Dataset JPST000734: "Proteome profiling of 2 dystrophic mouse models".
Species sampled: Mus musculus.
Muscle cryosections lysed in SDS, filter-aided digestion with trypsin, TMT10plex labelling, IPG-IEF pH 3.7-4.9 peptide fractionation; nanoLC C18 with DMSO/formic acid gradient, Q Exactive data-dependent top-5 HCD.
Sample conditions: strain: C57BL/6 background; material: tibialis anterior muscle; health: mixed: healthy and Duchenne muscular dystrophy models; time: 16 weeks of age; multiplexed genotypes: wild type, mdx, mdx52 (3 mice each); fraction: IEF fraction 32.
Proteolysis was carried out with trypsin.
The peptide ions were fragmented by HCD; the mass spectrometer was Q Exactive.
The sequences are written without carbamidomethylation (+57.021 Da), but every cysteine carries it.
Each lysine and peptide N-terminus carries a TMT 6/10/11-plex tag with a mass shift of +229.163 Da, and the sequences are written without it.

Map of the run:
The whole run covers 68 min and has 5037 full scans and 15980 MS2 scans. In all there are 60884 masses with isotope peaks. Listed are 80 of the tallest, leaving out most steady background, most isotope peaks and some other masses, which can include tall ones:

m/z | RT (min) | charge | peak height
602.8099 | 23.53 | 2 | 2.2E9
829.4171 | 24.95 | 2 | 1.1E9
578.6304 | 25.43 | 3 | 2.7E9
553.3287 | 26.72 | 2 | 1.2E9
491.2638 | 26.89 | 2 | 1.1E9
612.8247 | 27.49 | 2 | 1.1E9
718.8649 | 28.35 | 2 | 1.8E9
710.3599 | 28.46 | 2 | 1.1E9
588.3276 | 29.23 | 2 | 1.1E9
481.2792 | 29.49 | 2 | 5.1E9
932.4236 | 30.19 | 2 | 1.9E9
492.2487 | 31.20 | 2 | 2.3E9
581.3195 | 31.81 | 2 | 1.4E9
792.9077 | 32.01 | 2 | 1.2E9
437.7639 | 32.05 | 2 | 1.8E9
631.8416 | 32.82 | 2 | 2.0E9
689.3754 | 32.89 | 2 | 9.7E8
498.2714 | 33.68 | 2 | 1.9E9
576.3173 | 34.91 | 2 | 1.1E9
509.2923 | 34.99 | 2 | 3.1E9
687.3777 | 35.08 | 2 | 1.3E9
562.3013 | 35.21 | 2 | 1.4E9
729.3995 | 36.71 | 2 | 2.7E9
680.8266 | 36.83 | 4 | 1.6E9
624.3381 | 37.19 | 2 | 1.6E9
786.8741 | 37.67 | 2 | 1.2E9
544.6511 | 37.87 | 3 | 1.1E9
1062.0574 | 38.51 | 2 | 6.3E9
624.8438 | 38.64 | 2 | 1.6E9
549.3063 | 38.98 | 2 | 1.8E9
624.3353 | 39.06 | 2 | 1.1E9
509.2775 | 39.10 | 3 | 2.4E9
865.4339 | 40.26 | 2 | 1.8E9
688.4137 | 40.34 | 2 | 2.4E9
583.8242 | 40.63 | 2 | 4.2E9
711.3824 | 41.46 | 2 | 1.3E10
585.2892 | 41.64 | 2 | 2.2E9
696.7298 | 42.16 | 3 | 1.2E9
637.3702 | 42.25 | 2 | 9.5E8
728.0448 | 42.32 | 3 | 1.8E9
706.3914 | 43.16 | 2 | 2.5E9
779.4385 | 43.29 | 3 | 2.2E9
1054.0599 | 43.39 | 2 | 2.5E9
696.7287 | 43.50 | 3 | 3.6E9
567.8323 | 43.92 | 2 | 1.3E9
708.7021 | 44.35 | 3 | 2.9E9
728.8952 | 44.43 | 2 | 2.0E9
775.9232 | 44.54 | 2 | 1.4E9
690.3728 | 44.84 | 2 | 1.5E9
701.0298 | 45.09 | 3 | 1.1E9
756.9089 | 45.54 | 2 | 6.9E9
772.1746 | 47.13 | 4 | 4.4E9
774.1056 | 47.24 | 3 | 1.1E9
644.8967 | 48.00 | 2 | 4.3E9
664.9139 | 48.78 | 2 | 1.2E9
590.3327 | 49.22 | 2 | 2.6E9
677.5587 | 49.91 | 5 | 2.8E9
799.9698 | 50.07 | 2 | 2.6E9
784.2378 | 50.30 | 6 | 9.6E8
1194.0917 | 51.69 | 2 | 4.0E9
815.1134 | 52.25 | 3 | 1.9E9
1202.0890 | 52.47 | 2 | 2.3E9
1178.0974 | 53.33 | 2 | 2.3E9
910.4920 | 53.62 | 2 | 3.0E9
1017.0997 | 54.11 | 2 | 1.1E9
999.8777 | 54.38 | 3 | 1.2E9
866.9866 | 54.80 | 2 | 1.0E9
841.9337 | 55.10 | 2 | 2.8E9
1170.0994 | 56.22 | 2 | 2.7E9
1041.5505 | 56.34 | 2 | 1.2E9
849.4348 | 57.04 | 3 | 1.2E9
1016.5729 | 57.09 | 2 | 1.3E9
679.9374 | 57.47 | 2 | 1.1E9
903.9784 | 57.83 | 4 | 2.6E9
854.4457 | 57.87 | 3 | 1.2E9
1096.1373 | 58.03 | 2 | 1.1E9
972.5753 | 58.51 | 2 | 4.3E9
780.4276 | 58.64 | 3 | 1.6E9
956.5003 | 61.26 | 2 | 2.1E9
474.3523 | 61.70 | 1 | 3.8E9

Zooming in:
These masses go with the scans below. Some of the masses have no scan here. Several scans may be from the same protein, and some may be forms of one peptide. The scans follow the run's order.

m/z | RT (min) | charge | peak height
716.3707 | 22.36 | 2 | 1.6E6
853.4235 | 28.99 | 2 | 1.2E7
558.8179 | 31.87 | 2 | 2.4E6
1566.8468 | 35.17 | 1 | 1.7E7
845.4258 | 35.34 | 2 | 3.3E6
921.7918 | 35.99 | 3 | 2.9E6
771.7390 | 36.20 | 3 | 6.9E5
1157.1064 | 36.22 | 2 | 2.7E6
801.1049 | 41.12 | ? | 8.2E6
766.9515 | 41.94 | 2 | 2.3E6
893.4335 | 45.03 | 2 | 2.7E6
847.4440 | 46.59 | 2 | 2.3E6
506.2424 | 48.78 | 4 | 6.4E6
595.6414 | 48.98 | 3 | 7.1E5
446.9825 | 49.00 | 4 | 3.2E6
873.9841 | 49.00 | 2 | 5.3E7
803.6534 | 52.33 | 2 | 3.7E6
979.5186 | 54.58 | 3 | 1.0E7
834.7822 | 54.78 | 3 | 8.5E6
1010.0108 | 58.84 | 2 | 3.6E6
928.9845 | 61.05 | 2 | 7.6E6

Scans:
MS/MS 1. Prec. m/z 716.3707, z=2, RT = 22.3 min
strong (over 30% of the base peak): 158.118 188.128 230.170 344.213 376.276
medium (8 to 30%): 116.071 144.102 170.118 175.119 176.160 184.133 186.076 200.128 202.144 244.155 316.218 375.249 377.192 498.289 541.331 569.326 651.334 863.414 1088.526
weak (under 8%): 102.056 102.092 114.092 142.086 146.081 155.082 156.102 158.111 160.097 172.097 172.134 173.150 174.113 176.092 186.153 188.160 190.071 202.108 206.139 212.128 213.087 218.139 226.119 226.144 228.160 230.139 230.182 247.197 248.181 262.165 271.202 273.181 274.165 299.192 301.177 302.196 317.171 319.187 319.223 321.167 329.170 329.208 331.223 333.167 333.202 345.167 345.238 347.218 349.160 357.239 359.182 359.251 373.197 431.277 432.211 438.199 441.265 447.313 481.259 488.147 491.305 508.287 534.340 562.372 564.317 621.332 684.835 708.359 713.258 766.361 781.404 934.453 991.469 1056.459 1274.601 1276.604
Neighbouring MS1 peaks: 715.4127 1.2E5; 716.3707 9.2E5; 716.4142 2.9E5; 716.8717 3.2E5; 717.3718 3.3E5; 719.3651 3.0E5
Shortlist: {"NPGAPN[+0.9840]CDK": 0.99}
Fragment matches: int(PGA) (226.119), cleaved tag (230.170), a1 (316.218), b1 (344.213), y1-NH3 (359.251), y1 (376.276), y5^2 (432.211), int(PGAPN[+0.9840]) (438.199), b2 (441.265), b3-NH3 (481.259), int(PN[+0.9840]CD) (488.147), y2 (491.305), b3 (498.289), a4 (541.331), b4 (569.326), y3 (651.334), y4 (766.361), b6 (781.404), y5 (863.414), y6 (934.453), y7 (991.469), b8 (1056.459), y8 (1088.526)

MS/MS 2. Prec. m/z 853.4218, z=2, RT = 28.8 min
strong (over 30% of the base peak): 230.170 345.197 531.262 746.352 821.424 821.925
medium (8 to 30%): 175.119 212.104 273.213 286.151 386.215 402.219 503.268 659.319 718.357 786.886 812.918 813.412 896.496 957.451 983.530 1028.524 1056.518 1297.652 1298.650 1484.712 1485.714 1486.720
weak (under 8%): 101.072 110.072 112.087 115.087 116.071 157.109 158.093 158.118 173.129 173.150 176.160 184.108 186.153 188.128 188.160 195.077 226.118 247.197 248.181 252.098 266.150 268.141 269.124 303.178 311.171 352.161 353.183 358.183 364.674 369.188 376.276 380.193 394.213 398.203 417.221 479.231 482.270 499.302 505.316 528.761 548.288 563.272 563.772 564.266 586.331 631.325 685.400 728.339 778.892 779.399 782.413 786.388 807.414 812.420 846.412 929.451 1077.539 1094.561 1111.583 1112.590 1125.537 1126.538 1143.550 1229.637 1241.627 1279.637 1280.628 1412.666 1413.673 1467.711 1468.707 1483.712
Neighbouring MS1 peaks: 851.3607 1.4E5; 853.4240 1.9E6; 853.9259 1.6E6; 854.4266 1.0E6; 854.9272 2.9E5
Shortlist: {"DGEQSPNVSLM[+15.9949]QR": 0.99}
Fragment matches: imm Q (101.072), imm R-NH3 (112.087), y1-H2O (157.109), y1-NH3 (158.093), y1 (175.119), cleaved tag (230.170), y2-NH3 (286.151), y2 (303.178), int(PNV) (311.171), b1 (345.197), y3-CH4SO (386.215), int(SPNV) (398.203), b2 (402.219), y4-CH4SO (499.302), a3 (503.268), b3 (531.262), y5-CH4SO (586.331), a4 (631.325), b4 (659.319), y6-CH4SO (685.400), a5 (718.357), b5-H2O (728.339), b5 (746.352), parent-CH4SO^2 (821.424), parent-CH4SO^2 isotope (821.925), y7-NH3 (846.412), y8-CH4SO (896.496), a7 (929.451), b7 (957.451), y9-CH4SO (983.530), a8 (1028.524), b8 (1056.518), y10-CH4SO (1111.583), y10-CH4SO isotope (1112.590), b9-H2O (1125.537), b9 (1143.550), y12-CH4SO (1297.652), y12-CH4SO isotope (1298.650)

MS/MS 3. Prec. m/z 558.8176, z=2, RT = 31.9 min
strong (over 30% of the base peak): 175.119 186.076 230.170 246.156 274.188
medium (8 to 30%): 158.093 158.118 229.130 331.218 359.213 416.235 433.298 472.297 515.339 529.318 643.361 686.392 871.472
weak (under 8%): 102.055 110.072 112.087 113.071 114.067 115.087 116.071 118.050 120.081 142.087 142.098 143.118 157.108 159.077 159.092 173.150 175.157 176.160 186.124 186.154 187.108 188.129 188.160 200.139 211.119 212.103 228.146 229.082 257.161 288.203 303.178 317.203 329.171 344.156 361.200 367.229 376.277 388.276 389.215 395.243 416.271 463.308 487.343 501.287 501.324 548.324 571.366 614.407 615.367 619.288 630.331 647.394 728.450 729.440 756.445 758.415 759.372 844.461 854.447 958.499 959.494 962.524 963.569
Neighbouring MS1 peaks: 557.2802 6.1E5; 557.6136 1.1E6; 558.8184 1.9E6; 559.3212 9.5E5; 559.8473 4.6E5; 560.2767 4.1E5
Shortlist: {"EGINIDAR": 0.99}
Fragment matches: imm E (102.055), imm R-NH3 (112.087), y1-H2O (157.108), y1-NH3 (158.093), y1 (175.119), y2-H2O (228.146), y2-NH3 (229.130), cleaved tag (230.170), y2 (246.156), a1 (331.218), y3-NH3 (344.156), b1 (359.213), b2 (416.235), a3 (501.324), b3 (529.318), a4 (615.367), b4 (643.361), a5 (728.450), b5 (756.445), y7 (758.415), b6-NH3 (854.447), b6 (871.472)

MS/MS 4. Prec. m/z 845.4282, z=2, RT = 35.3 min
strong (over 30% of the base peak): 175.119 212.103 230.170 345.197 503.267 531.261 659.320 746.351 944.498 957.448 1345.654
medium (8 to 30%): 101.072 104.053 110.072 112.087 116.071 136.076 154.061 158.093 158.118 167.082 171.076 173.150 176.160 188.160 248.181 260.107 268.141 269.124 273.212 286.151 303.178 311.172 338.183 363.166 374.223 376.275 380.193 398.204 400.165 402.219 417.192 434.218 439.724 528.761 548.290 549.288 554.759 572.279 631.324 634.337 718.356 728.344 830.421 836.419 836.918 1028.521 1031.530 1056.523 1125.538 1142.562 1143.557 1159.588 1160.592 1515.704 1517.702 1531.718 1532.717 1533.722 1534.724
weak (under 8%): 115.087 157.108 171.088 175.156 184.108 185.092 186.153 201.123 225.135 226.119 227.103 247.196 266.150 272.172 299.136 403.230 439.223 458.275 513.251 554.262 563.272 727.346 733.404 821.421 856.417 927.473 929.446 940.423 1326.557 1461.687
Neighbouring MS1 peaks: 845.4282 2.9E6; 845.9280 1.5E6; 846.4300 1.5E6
Against scan 2, this peptide measures about 15.99 Da lighter. The peaks in common include that scan's b3, b4, b5, b7, b8, b9, y1 and y2.
Shortlist: {"DGEQSPNVSLMQR": 0.99}
Fragment matches: imm Q (101.072), imm M (104.053), imm R-NH3 (112.087), y1-H2O (157.108), y1-NH3 (158.093), int(SP-H2O) (167.082), y1 (175.119), int(PN-CO) (184.108), int(SP) (185.092), int(SL) (201.123), int(PN) (212.103), cleaved tag (230.170), int(MQ) (260.107), y2-NH3 (286.151), int(SPN) (299.136), y2 (303.178), int(PNV) (311.172), b1 (345.197), a2 (374.223), int(SPNV) (398.204), b2 (402.219), y3-NH3 (417.192), y3 (434.218), a3 (503.267), b3-H2O (513.251), b3 (531.261), a4 (631.324), y5 (634.337), b4 (659.320), a5 (718.356), b5-H2O (728.344), y6 (733.404), b5 (746.351), y7-NH3 (830.421), parent-H2O^2 (836.419), parent-NH3^2 (836.918), y8-NH3 (927.473), b7-NH3 (940.423), y8 (944.498), b7 (957.448), a8 (1028.521), y9 (1031.530), b8 (1056.523), b9-H2O (1125.538), y10-NH3 (1142.562), b9 (1143.557), y10 (1159.588), y10 isotope (1160.592), y12 (1345.654)

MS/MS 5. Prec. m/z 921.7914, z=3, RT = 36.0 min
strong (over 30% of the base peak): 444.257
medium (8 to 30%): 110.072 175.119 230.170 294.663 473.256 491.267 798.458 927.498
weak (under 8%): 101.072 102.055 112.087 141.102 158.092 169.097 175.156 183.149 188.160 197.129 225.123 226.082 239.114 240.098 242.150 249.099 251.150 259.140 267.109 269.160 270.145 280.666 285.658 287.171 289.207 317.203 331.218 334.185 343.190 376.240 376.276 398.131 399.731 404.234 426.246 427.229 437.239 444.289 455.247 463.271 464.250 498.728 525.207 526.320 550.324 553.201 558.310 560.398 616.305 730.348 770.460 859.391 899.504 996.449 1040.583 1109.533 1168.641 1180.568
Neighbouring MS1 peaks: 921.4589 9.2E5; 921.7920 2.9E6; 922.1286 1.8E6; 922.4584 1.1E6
Shortlist: {"SSSPPIEIQQNGDALHENGDPATR with an M+1 precursor": 0.95}
Fragment matches: imm Q (101.072), imm E (102.055), imm H (110.072), imm R-NH3 (112.087), int(PA-CO) (141.102), y1-NH3 (158.092), int(PA) (169.097), y1 (175.119), cleaved tag (230.170), int(HE-CO) (239.114), int(IQ) (242.150), int(HE-H2O) (249.099), int(LH) (251.150), y2-NH3 (259.140), int(HE) (267.109), int(PAT) (270.145), a1 (289.207), b1 (317.203), a2 (376.240), b2 (404.234), y4-H2O (426.246), y4-NH3 (427.229), int(PPIE) (437.239), y4 (444.257), a3 (463.271), b3-H2O (473.256), b3 (491.267), y9^2 (498.728), int(PPIEI) (550.324), y6 (616.305), y7 (730.348), a6 (770.460), b6 (798.458), y8 (859.391), a7 (899.504), b7 (927.498), y9 (996.449), b8 (1040.583), y10 (1109.533), b9 (1168.641), y11 (1180.568)

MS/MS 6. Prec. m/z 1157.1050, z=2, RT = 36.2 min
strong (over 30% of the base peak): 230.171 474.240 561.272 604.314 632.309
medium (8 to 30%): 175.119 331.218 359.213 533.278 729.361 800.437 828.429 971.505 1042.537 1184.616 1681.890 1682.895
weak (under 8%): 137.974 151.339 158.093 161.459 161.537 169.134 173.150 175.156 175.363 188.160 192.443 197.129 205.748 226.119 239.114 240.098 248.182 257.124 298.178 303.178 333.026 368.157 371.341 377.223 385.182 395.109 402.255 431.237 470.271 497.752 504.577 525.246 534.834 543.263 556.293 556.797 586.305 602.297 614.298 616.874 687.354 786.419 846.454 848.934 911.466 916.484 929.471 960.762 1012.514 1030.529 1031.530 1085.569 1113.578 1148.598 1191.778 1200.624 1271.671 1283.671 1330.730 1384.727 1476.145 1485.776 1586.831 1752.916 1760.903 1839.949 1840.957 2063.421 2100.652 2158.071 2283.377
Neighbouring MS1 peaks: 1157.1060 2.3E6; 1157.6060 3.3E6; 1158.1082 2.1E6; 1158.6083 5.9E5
Shortlist: {"EDSAPVTTVAAAGQVQQQQR": 0.99}
Fragment matches: y1-NH3 (158.093), int(PV-CO) (169.134), y1 (175.119), int(PV) (197.129), cleaved tag (230.171), int(QQ) (257.124), int(PVT) (298.178), y2 (303.178), a1 (331.218), b1 (359.213), int(QQQ) (385.182), y3 (431.237), b2 (474.240), a3 (533.278), b3-H2O (543.263), b3 (561.272), a4 (604.314), b4-H2O (614.298), b4 (632.309), y5 (687.354), b5 (729.361), y6 (786.419), a6 (800.437), b6 (828.429), b7-H2O (911.466), b7 (929.471), y8 (971.505), b8-H2O (1012.514), b8 (1030.529), b8 isotope (1031.530), y9 (1042.537), y10 (1113.578), parent-NH3^2 (1148.598), y11 (1184.616), b10 (1200.624), b11 (1271.671), y12 (1283.671), y13 (1384.727), y14 (1485.776), y16 (1681.890), y16 isotope (1682.895), y17 (1752.916), y18 (1839.949), y18 isotope (1840.957)

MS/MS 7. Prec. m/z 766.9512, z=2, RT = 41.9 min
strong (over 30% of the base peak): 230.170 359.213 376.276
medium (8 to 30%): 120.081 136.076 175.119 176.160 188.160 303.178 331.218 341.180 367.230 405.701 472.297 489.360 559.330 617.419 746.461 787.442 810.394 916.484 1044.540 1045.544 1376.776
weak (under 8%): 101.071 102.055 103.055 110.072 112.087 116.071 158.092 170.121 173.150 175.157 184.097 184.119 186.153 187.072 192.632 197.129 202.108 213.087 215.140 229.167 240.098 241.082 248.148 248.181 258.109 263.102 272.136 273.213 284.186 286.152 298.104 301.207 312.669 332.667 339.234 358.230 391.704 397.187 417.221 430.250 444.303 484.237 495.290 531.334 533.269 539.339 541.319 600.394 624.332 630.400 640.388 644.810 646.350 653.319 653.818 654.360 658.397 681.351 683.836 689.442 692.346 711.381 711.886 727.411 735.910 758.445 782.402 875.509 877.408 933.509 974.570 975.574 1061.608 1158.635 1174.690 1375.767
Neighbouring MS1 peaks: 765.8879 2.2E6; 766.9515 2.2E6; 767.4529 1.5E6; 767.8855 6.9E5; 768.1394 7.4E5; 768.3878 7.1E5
Shortlist: {"ELSVEEQIK": 0.99}
Fragment matches: imm Q (101.071), imm E (102.055), cleaved tag (230.170), a1 (331.218), b1 (359.213), y1 (376.276), a2 (444.303), b2 (472.297), y2 (489.360), a3 (531.334), b3-H2O (541.319), b3 (559.330), y3-NH3 (600.394), y3 (617.419), a4 (630.400), b4-H2O (640.388), b4 (658.397), y4 (746.461), b5 (787.442), y5 (875.509), b6 (916.484), y6 (974.570), b7 (1044.540), b7 isotope (1045.544), y7 (1061.608), y8 (1174.690)

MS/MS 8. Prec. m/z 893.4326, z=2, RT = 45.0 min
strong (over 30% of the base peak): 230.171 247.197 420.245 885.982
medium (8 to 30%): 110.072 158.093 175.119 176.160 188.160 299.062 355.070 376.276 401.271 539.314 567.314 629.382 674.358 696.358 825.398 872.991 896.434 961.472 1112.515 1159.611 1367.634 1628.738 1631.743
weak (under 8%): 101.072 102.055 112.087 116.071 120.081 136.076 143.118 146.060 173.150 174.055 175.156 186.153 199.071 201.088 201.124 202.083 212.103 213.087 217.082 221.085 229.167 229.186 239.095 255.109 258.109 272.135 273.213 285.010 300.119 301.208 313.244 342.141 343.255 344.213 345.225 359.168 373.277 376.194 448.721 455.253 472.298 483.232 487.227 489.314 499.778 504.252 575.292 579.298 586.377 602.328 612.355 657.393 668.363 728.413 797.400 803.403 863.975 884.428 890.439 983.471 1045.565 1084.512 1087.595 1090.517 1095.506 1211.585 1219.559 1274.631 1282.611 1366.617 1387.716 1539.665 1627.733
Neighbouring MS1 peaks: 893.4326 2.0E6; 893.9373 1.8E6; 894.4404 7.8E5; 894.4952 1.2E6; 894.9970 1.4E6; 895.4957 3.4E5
Shortlist: {"W[+3.9949]FEEASEVAQSNR": 0.90}
Fragment matches: imm Q (101.072), imm E (102.055), imm R-NH3 (112.087), imm F (120.081), y1-NH3 (158.093), y1 (175.119), cleaved tag (230.171), y2-NH3 (272.135), y3-NH3 (359.168), y3 (376.194), b1 (420.245), y4-NH3 (487.227), y4 (504.252), a2 (539.314), b2 (567.314), y5 (575.292), a3 (668.363), y6 (674.358), b3 (696.358), a4 (797.400), y7 (803.403), b4 (825.398), parent-H2O^2 (884.428), y8 (890.439), b5 (896.434), y9 (961.472), b6 (983.471), a7 (1084.512), y10 (1090.517), b7 (1112.515), b8 (1211.585), y11 (1219.559), b9 (1282.611), y12 (1366.617)

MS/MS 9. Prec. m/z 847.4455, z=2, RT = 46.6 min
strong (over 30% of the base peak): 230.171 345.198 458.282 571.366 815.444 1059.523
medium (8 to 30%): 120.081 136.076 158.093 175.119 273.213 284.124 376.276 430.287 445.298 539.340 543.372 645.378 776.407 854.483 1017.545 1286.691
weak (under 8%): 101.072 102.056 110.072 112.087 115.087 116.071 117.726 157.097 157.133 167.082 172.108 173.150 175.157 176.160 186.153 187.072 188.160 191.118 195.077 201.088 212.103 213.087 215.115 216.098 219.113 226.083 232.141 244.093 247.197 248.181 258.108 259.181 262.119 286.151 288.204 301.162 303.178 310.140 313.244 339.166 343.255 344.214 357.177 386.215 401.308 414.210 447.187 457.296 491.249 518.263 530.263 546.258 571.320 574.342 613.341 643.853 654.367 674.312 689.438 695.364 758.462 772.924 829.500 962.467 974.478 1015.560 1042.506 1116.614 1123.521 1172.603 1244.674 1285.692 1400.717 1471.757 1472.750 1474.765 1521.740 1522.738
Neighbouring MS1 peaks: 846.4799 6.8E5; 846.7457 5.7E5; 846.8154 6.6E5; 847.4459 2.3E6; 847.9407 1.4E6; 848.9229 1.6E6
Shortlist: {"DLLPGEYVQM[+15.9949]AGR": 0.99}
Fragment matches: imm Q (101.072), imm E (102.056), imm R-NH3 (112.087), imm Y (136.076), y1-NH3 (158.093), y1 (175.119), int(GE) (187.072), y2-NH3 (215.115), cleaved tag (230.171), y2 (232.141), int(PGE) (284.124), y3-NH3 (286.151), y3 (303.178), b1 (345.198), y4-CH4SO (386.215), a2 (430.287), int(PGEY) (447.187), b2 (458.282), a3 (543.372), int(PGEYV) (546.258), b3 (571.366), y6-CH4SO (613.341), int(PGEYVQ) (674.312), y7-CH4SO (776.407), parent-CH4SO^2 (815.444), b6 (854.483), y9-CH4SO (962.467), b7 (1017.545), y10-CH4SO (1059.523), b8 (1116.614), y10 (1123.521), y11-CH4SO (1172.603), b9 (1244.674), y12-CH4SO (1285.692), y12-CH4SO isotope (1286.691)

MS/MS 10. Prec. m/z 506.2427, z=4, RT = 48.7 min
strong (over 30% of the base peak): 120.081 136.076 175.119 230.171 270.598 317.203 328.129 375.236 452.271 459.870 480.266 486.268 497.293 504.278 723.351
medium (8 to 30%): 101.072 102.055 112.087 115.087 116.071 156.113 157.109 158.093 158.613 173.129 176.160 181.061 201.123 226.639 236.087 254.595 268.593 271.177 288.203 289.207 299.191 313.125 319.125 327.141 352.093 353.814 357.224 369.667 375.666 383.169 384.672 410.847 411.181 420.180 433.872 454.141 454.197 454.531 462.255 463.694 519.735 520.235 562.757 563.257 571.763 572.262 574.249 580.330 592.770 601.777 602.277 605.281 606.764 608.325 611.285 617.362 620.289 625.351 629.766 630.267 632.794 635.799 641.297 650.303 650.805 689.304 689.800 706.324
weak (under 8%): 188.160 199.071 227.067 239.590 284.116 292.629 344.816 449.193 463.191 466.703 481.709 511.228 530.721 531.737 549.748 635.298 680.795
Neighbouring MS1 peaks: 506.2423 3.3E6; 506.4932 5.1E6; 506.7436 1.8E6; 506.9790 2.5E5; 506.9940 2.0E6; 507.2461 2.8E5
Shortlist: no reliable match

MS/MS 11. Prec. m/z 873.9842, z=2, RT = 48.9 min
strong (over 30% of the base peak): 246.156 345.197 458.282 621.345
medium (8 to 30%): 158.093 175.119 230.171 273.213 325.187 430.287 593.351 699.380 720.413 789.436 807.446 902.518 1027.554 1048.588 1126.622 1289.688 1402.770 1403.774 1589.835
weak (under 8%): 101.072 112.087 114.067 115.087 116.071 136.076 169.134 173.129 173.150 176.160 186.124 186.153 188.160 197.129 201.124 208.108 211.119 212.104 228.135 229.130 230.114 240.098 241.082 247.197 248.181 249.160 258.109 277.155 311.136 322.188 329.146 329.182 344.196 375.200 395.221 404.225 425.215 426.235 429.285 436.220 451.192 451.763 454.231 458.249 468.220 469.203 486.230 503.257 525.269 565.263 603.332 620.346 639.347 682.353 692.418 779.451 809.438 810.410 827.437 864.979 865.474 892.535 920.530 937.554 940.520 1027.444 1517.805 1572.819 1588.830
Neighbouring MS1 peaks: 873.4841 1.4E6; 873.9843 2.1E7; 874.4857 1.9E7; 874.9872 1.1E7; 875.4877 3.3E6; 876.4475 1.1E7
Shortlist: {"DLYVSIQPVQEAR": 0.99}
Fragment matches: imm Q (101.072), imm R-NH3 (112.087), imm Y (136.076), y1-NH3 (158.093), int(PV-CO) (169.134), int(SI-CO) (173.129), y1 (175.119), int(PV) (197.129), int(SI) (201.124), int(VQ) (228.135), y2-NH3 (229.130), int(QE-CO) (230.114), cleaved tag (230.171), int(QE-H2O) (240.098), y2 (246.156), int(LY-CO) (249.160), int(QE) (258.109), int(LY) (277.155), int(QEA-H2O) (311.136), int(QPV) (325.187), int(QEA) (329.146), int(SIQ) (329.182), b1 (345.197), y3 (375.200), int(SIQP) (426.235), a2 (430.287), int(PVQE) (454.231), b2 (458.282), y4-NH3 (486.230), y4 (503.257), int(PVQEA) (525.269), a3 (593.351), b3-H2O (603.332), b3 (621.345), y6-NH3 (682.353), a4 (692.418), y6 (699.380), b4 (720.413), a5 (779.451), b5-H2O (789.436), b5 (807.446), y7-NH3 (810.410), y7 (827.437), parent-H2O^2 (864.979), parent-NH3^2 (865.474), a6 (892.535), b6-H2O (902.518), b6 (920.530), y8 (940.520), y9 (1027.554), b7 (1048.588), y10 (1126.622), y11 (1289.688), y12 (1402.770), y12 isotope (1403.774)

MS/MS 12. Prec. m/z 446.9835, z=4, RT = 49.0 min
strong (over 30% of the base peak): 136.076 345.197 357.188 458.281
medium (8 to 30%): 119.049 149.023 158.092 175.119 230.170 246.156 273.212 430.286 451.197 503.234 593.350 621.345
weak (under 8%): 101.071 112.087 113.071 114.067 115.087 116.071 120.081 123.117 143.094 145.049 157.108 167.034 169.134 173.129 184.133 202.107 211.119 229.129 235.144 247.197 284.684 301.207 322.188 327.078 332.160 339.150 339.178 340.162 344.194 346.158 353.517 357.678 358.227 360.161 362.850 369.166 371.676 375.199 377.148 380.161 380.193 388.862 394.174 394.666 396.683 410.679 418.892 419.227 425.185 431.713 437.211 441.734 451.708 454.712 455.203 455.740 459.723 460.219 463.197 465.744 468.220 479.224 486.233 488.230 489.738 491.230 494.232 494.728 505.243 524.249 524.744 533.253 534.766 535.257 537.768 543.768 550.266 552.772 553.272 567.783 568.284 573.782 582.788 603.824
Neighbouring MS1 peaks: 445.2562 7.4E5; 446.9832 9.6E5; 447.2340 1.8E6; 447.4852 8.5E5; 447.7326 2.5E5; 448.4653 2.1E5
Relative to scan 11, this peptide measures about 37.95 Da heavier. The peaks in common include scan 11's b1, b2, b3, y1 and y2.
Shortlist: {"DLYVSIQPVQEAR and a calcium ion in place of two protons (+37.947 Da), position not fixed by the fragments": 0.90}
Fragment matches: imm Q (101.071), imm R-NH3 (112.087), imm Y (136.076), y1-H2O (157.108), y1-NH3 (158.092), y1 (175.119), y2-NH3 (229.129), cleaved tag (230.170), y2 (246.156), b1 (345.197), y6-H2O^2 (360.161), y6^2 (369.166), a2 (430.286), b2 (458.281), y8^2 (489.738), y9-H2O^2 (524.249), y9-NH3^2 (524.744), y9^2 (533.253), y10-H2O^2 (573.782), y10^2 (582.788), a3 (593.350), b3 (621.345)

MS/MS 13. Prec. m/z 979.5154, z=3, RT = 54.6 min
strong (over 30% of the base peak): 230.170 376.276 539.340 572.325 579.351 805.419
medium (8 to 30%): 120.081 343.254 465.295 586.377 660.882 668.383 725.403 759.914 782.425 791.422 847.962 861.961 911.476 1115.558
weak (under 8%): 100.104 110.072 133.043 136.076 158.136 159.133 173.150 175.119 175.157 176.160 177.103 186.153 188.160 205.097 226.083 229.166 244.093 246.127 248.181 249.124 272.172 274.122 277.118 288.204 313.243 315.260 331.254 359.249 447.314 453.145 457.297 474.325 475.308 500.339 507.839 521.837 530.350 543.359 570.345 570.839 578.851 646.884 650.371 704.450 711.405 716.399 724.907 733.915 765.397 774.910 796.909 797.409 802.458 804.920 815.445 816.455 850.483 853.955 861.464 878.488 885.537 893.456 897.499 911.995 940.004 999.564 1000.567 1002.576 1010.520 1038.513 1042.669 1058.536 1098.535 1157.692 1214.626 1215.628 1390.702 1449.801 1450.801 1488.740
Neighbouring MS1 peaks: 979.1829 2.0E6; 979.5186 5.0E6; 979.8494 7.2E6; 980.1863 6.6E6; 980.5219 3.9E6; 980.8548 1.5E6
Shortlist: {"LNDKLDYECLVGFENEYK": 0.99}
Fragment matches: imm F (120.081), imm C(cam) (133.043), imm Y (136.076), int(GF-CO) (177.103), int(GF) (205.097), int(EN-H2O) (226.083), cleaved tag (230.170), int(EN) (244.093), int(CL-CO) (246.127), int(FE-CO) (249.124), int(CL) (274.122), int(FE) (277.118), a1 (315.260), b1 (343.254), y1-NH3 (359.249), y1 (376.276), int(YEC) (453.145), b2 (457.297), b4^2 (465.295), b5^2 (521.837), y2 (539.340), b6-H2O^2 (570.345), b6-NH3^2 (570.839), b3 (572.325), b6^2 (579.351), int(DKL) (586.377), y3-H2O (650.371), b7^2 (660.882), y3 (668.383), b8-H2O^2 (716.399), b8^2 (725.403), y4-NH3 (765.397), y4 (782.425), b9-NH3^2 (796.909), b9-NH3^2 isotope (797.409), b9^2 (805.419), b10^2 (861.961), y5-H2O (893.456), y5 (911.476), b12^2 (940.004), b5 (1042.669), y6 (1058.536), y7-NH3 (1098.535), y7 (1115.558), b6 (1157.692), y8 (1214.626), y8 isotope (1215.628), b8 (1449.801), b8 isotope (1450.801)

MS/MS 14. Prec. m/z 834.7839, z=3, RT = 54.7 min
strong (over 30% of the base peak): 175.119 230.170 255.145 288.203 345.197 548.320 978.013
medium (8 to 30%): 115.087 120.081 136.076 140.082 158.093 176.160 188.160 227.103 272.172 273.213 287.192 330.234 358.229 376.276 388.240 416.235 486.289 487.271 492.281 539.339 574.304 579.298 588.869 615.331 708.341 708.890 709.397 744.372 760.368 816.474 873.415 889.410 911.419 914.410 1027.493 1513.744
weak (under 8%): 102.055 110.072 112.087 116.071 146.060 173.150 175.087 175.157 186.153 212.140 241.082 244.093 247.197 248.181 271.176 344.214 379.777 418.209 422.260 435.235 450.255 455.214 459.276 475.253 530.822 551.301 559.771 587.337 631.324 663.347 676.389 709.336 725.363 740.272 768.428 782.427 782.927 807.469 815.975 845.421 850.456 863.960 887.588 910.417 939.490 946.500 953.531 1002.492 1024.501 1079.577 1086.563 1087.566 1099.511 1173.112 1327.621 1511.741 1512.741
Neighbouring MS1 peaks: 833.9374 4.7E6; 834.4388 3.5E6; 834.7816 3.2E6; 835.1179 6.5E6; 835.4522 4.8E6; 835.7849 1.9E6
Shortlist: {"DAASGEEIGKFYLDLYPR": 0.99}
Fragment matches: imm E (102.055), imm R-NH3 (112.087), imm F (120.081), imm Y (136.076), y1-NH3 (158.093), y1 (175.119), cleaved tag (230.170), y2-NH3 (255.145), y2 (272.172), b1 (345.197), a2 (388.240), b2 (416.235), y3-NH3 (418.209), y3 (435.235), a3 (459.276), b3 (487.271), y4 (548.320), b4 (574.304), b5 (631.324), y5 (663.347), b10^2 (708.890), b10^2 isotope (709.397), b6 (760.368), b11^2 (782.427), b11^2 isotope (782.927), y11^2 (807.469), b12^2 (863.960), b7 (889.410), y7 (939.490), b14^2 (978.013), b8 (1002.492), y17^2 (1079.577), y8 (1086.563), y8 isotope (1087.566)

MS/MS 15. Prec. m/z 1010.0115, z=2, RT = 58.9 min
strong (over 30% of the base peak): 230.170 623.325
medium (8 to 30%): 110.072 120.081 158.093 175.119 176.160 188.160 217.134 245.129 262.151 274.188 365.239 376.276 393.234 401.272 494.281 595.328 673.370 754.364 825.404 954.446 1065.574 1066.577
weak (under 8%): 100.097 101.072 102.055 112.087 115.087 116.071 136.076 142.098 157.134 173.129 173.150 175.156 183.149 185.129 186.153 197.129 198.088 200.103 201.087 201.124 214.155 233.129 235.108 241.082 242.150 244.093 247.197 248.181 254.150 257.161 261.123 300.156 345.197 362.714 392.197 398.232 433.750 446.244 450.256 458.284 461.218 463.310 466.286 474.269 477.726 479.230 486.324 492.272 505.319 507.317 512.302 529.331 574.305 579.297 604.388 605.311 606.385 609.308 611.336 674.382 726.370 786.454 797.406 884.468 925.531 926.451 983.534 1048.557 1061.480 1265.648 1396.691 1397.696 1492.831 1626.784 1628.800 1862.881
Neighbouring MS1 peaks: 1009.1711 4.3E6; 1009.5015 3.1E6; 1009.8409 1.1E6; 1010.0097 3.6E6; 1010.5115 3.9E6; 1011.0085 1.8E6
Shortlist: {"YTEMAEPFFSLAEVR": 0.99}
Fragment matches: imm E (102.055), imm R-NH3 (112.087), imm F (120.081), imm Y (136.076), y1-NH3 (158.093), y1 (175.119), cleaved tag (230.170), y2-NH3 (257.161), y2 (274.188), int(AEV) (300.156), a1 (365.239), int(PFF) (392.197), b1 (393.234), a2 (466.286), y4 (474.269), int(PFFS) (479.230), b2 (494.281), a3 (595.328), b3-H2O (605.311), b3 (623.325), y6 (674.382), a4 (726.370), b4 (754.364), a5 (797.406), b5 (825.404), a6 (926.451), b6 (954.446), y9 (1065.574), y9 isotope (1066.577), y11 (1265.648), y12 (1396.691), y12 isotope (1397.696), y14 (1626.784)

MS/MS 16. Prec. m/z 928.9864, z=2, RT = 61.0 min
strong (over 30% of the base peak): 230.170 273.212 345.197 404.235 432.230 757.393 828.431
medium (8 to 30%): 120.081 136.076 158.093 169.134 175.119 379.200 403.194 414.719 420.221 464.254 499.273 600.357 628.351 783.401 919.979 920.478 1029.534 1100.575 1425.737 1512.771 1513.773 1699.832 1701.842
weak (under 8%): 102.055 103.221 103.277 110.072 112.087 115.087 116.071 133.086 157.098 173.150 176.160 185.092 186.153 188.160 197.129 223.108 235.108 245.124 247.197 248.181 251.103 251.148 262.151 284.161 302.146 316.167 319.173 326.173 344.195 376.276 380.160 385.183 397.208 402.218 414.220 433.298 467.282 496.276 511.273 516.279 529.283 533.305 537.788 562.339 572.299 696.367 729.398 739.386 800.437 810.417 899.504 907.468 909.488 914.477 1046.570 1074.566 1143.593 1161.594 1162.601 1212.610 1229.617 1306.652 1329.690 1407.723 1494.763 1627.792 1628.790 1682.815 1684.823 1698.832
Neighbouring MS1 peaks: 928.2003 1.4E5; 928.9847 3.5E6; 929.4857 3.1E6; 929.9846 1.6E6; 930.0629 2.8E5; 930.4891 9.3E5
Shortlist: {"DSPVEAVFSYLTGSR": 0.99}
Fragment matches: imm E (102.055), imm R-NH3 (112.087), imm F (120.081), imm Y (136.076), int(SP-CO) (157.098), y1-NH3 (158.093), int(PV-CO) (169.134), y1 (175.119), int(SP) (185.092), int(PV) (197.129), int(SY-CO) (223.108), cleaved tag (230.170), int(FS) (235.108), y2-NH3 (245.124), int(SY) (251.103), y2 (262.151), int(SPV) (284.161), y3-NH3 (302.146), y3 (319.173), int(PVE) (326.173), b1 (345.197), int(PVEA) (397.208), y4-NH3 (403.194), a2 (404.235), b2-H2O (414.220), y4 (420.221), b2 (432.230), int(PVEAV) (496.276), b3-H2O (511.273), y5-NH3 (516.279), b3 (529.283), y5 (533.305), a4 (600.357), b4 (628.351), y6 (696.367), a5 (729.398), b5-H2O (739.386), b5 (757.393), y7 (783.401), a6 (800.437), b6-H2O (810.417), b6 (828.431), b7-H2O (909.488), parent-H2O^2 (919.979), parent-NH3^2 (920.478), y9 (1029.534), a8 (1046.570), b8 (1074.566), y10 (1100.575), b9-H2O (1143.593), b9 (1161.594), y11 (1229.617), b10-H2O (1306.652), y13-H2O (1407.723), y13 (1425.737), y14-H2O (1494.763), y14 (1512.771), y14 isotope (1513.773)

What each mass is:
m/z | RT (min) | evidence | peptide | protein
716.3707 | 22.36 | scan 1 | NPGAPN[+0.9840]CDK | Srl
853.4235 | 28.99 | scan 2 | DGEQSPNVSLM[+15.9949]QR | Dcaf6
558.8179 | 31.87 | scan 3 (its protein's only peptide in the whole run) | EGINIDAR | Rnasel (rests on one peptide)
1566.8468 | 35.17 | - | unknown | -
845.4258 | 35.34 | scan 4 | DGEQSPNVSLMQR | Dcaf6
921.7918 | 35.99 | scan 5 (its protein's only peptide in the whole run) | SSSPPIEIQQNGDALHENGDPATR with an M+1 precursor | Wwp1 (rests on one peptide)
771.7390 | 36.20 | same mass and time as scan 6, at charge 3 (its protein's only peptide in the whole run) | EDSAPVTTVAAAGQVQQQQR | Ppp1r14c (rests on one peptide)
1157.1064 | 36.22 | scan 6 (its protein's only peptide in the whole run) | EDSAPVTTVAAAGQVQQQQR | Ppp1r14c (rests on one peptide)
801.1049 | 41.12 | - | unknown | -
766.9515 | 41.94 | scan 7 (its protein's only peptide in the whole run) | ELSVEEQIK | Lima1 (rests on one peptide)
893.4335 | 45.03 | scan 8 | W[+3.9949]FEEASEVAQSNR | Dcaf6
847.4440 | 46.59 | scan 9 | DLLPGEYVQM[+15.9949]AGR | Skic2
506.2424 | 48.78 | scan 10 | unknown | -
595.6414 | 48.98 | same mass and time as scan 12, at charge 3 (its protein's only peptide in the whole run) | DLYVSIQPVQEAR, carrying a calcium ion in place of two protons (+37.947 Da) at an undetermined site | RtcA (rests on one peptide)
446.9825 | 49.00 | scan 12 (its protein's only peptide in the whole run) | DLYVSIQPVQEAR + a calcium ion in place of two protons (+37.947 Da) (site open) | RtcA (rests on one peptide)
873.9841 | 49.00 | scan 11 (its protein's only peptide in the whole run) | DLYVSIQPVQEAR | RtcA (rests on one peptide)
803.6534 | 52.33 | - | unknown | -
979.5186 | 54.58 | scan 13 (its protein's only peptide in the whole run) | LNDKLDYECLVGFENEYK | Cfh (rests on one peptide)
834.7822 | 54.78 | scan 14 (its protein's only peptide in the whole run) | DAASGEEIGKFYLDLYPR | Thop1 (rests on one peptide)
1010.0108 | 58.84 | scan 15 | YTEMAEPFFSLAEVR | Myorg
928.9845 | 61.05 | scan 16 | DSPVEAVFSYLTGSR | Nup98

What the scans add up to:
- Scans 2, 4 and 8: 2 peptides of DDB1- and CUL4-associated factor 6 (Dcaf6, Q9DC22). These scans cover residues 332-344 and 352-364 of its 876 residues.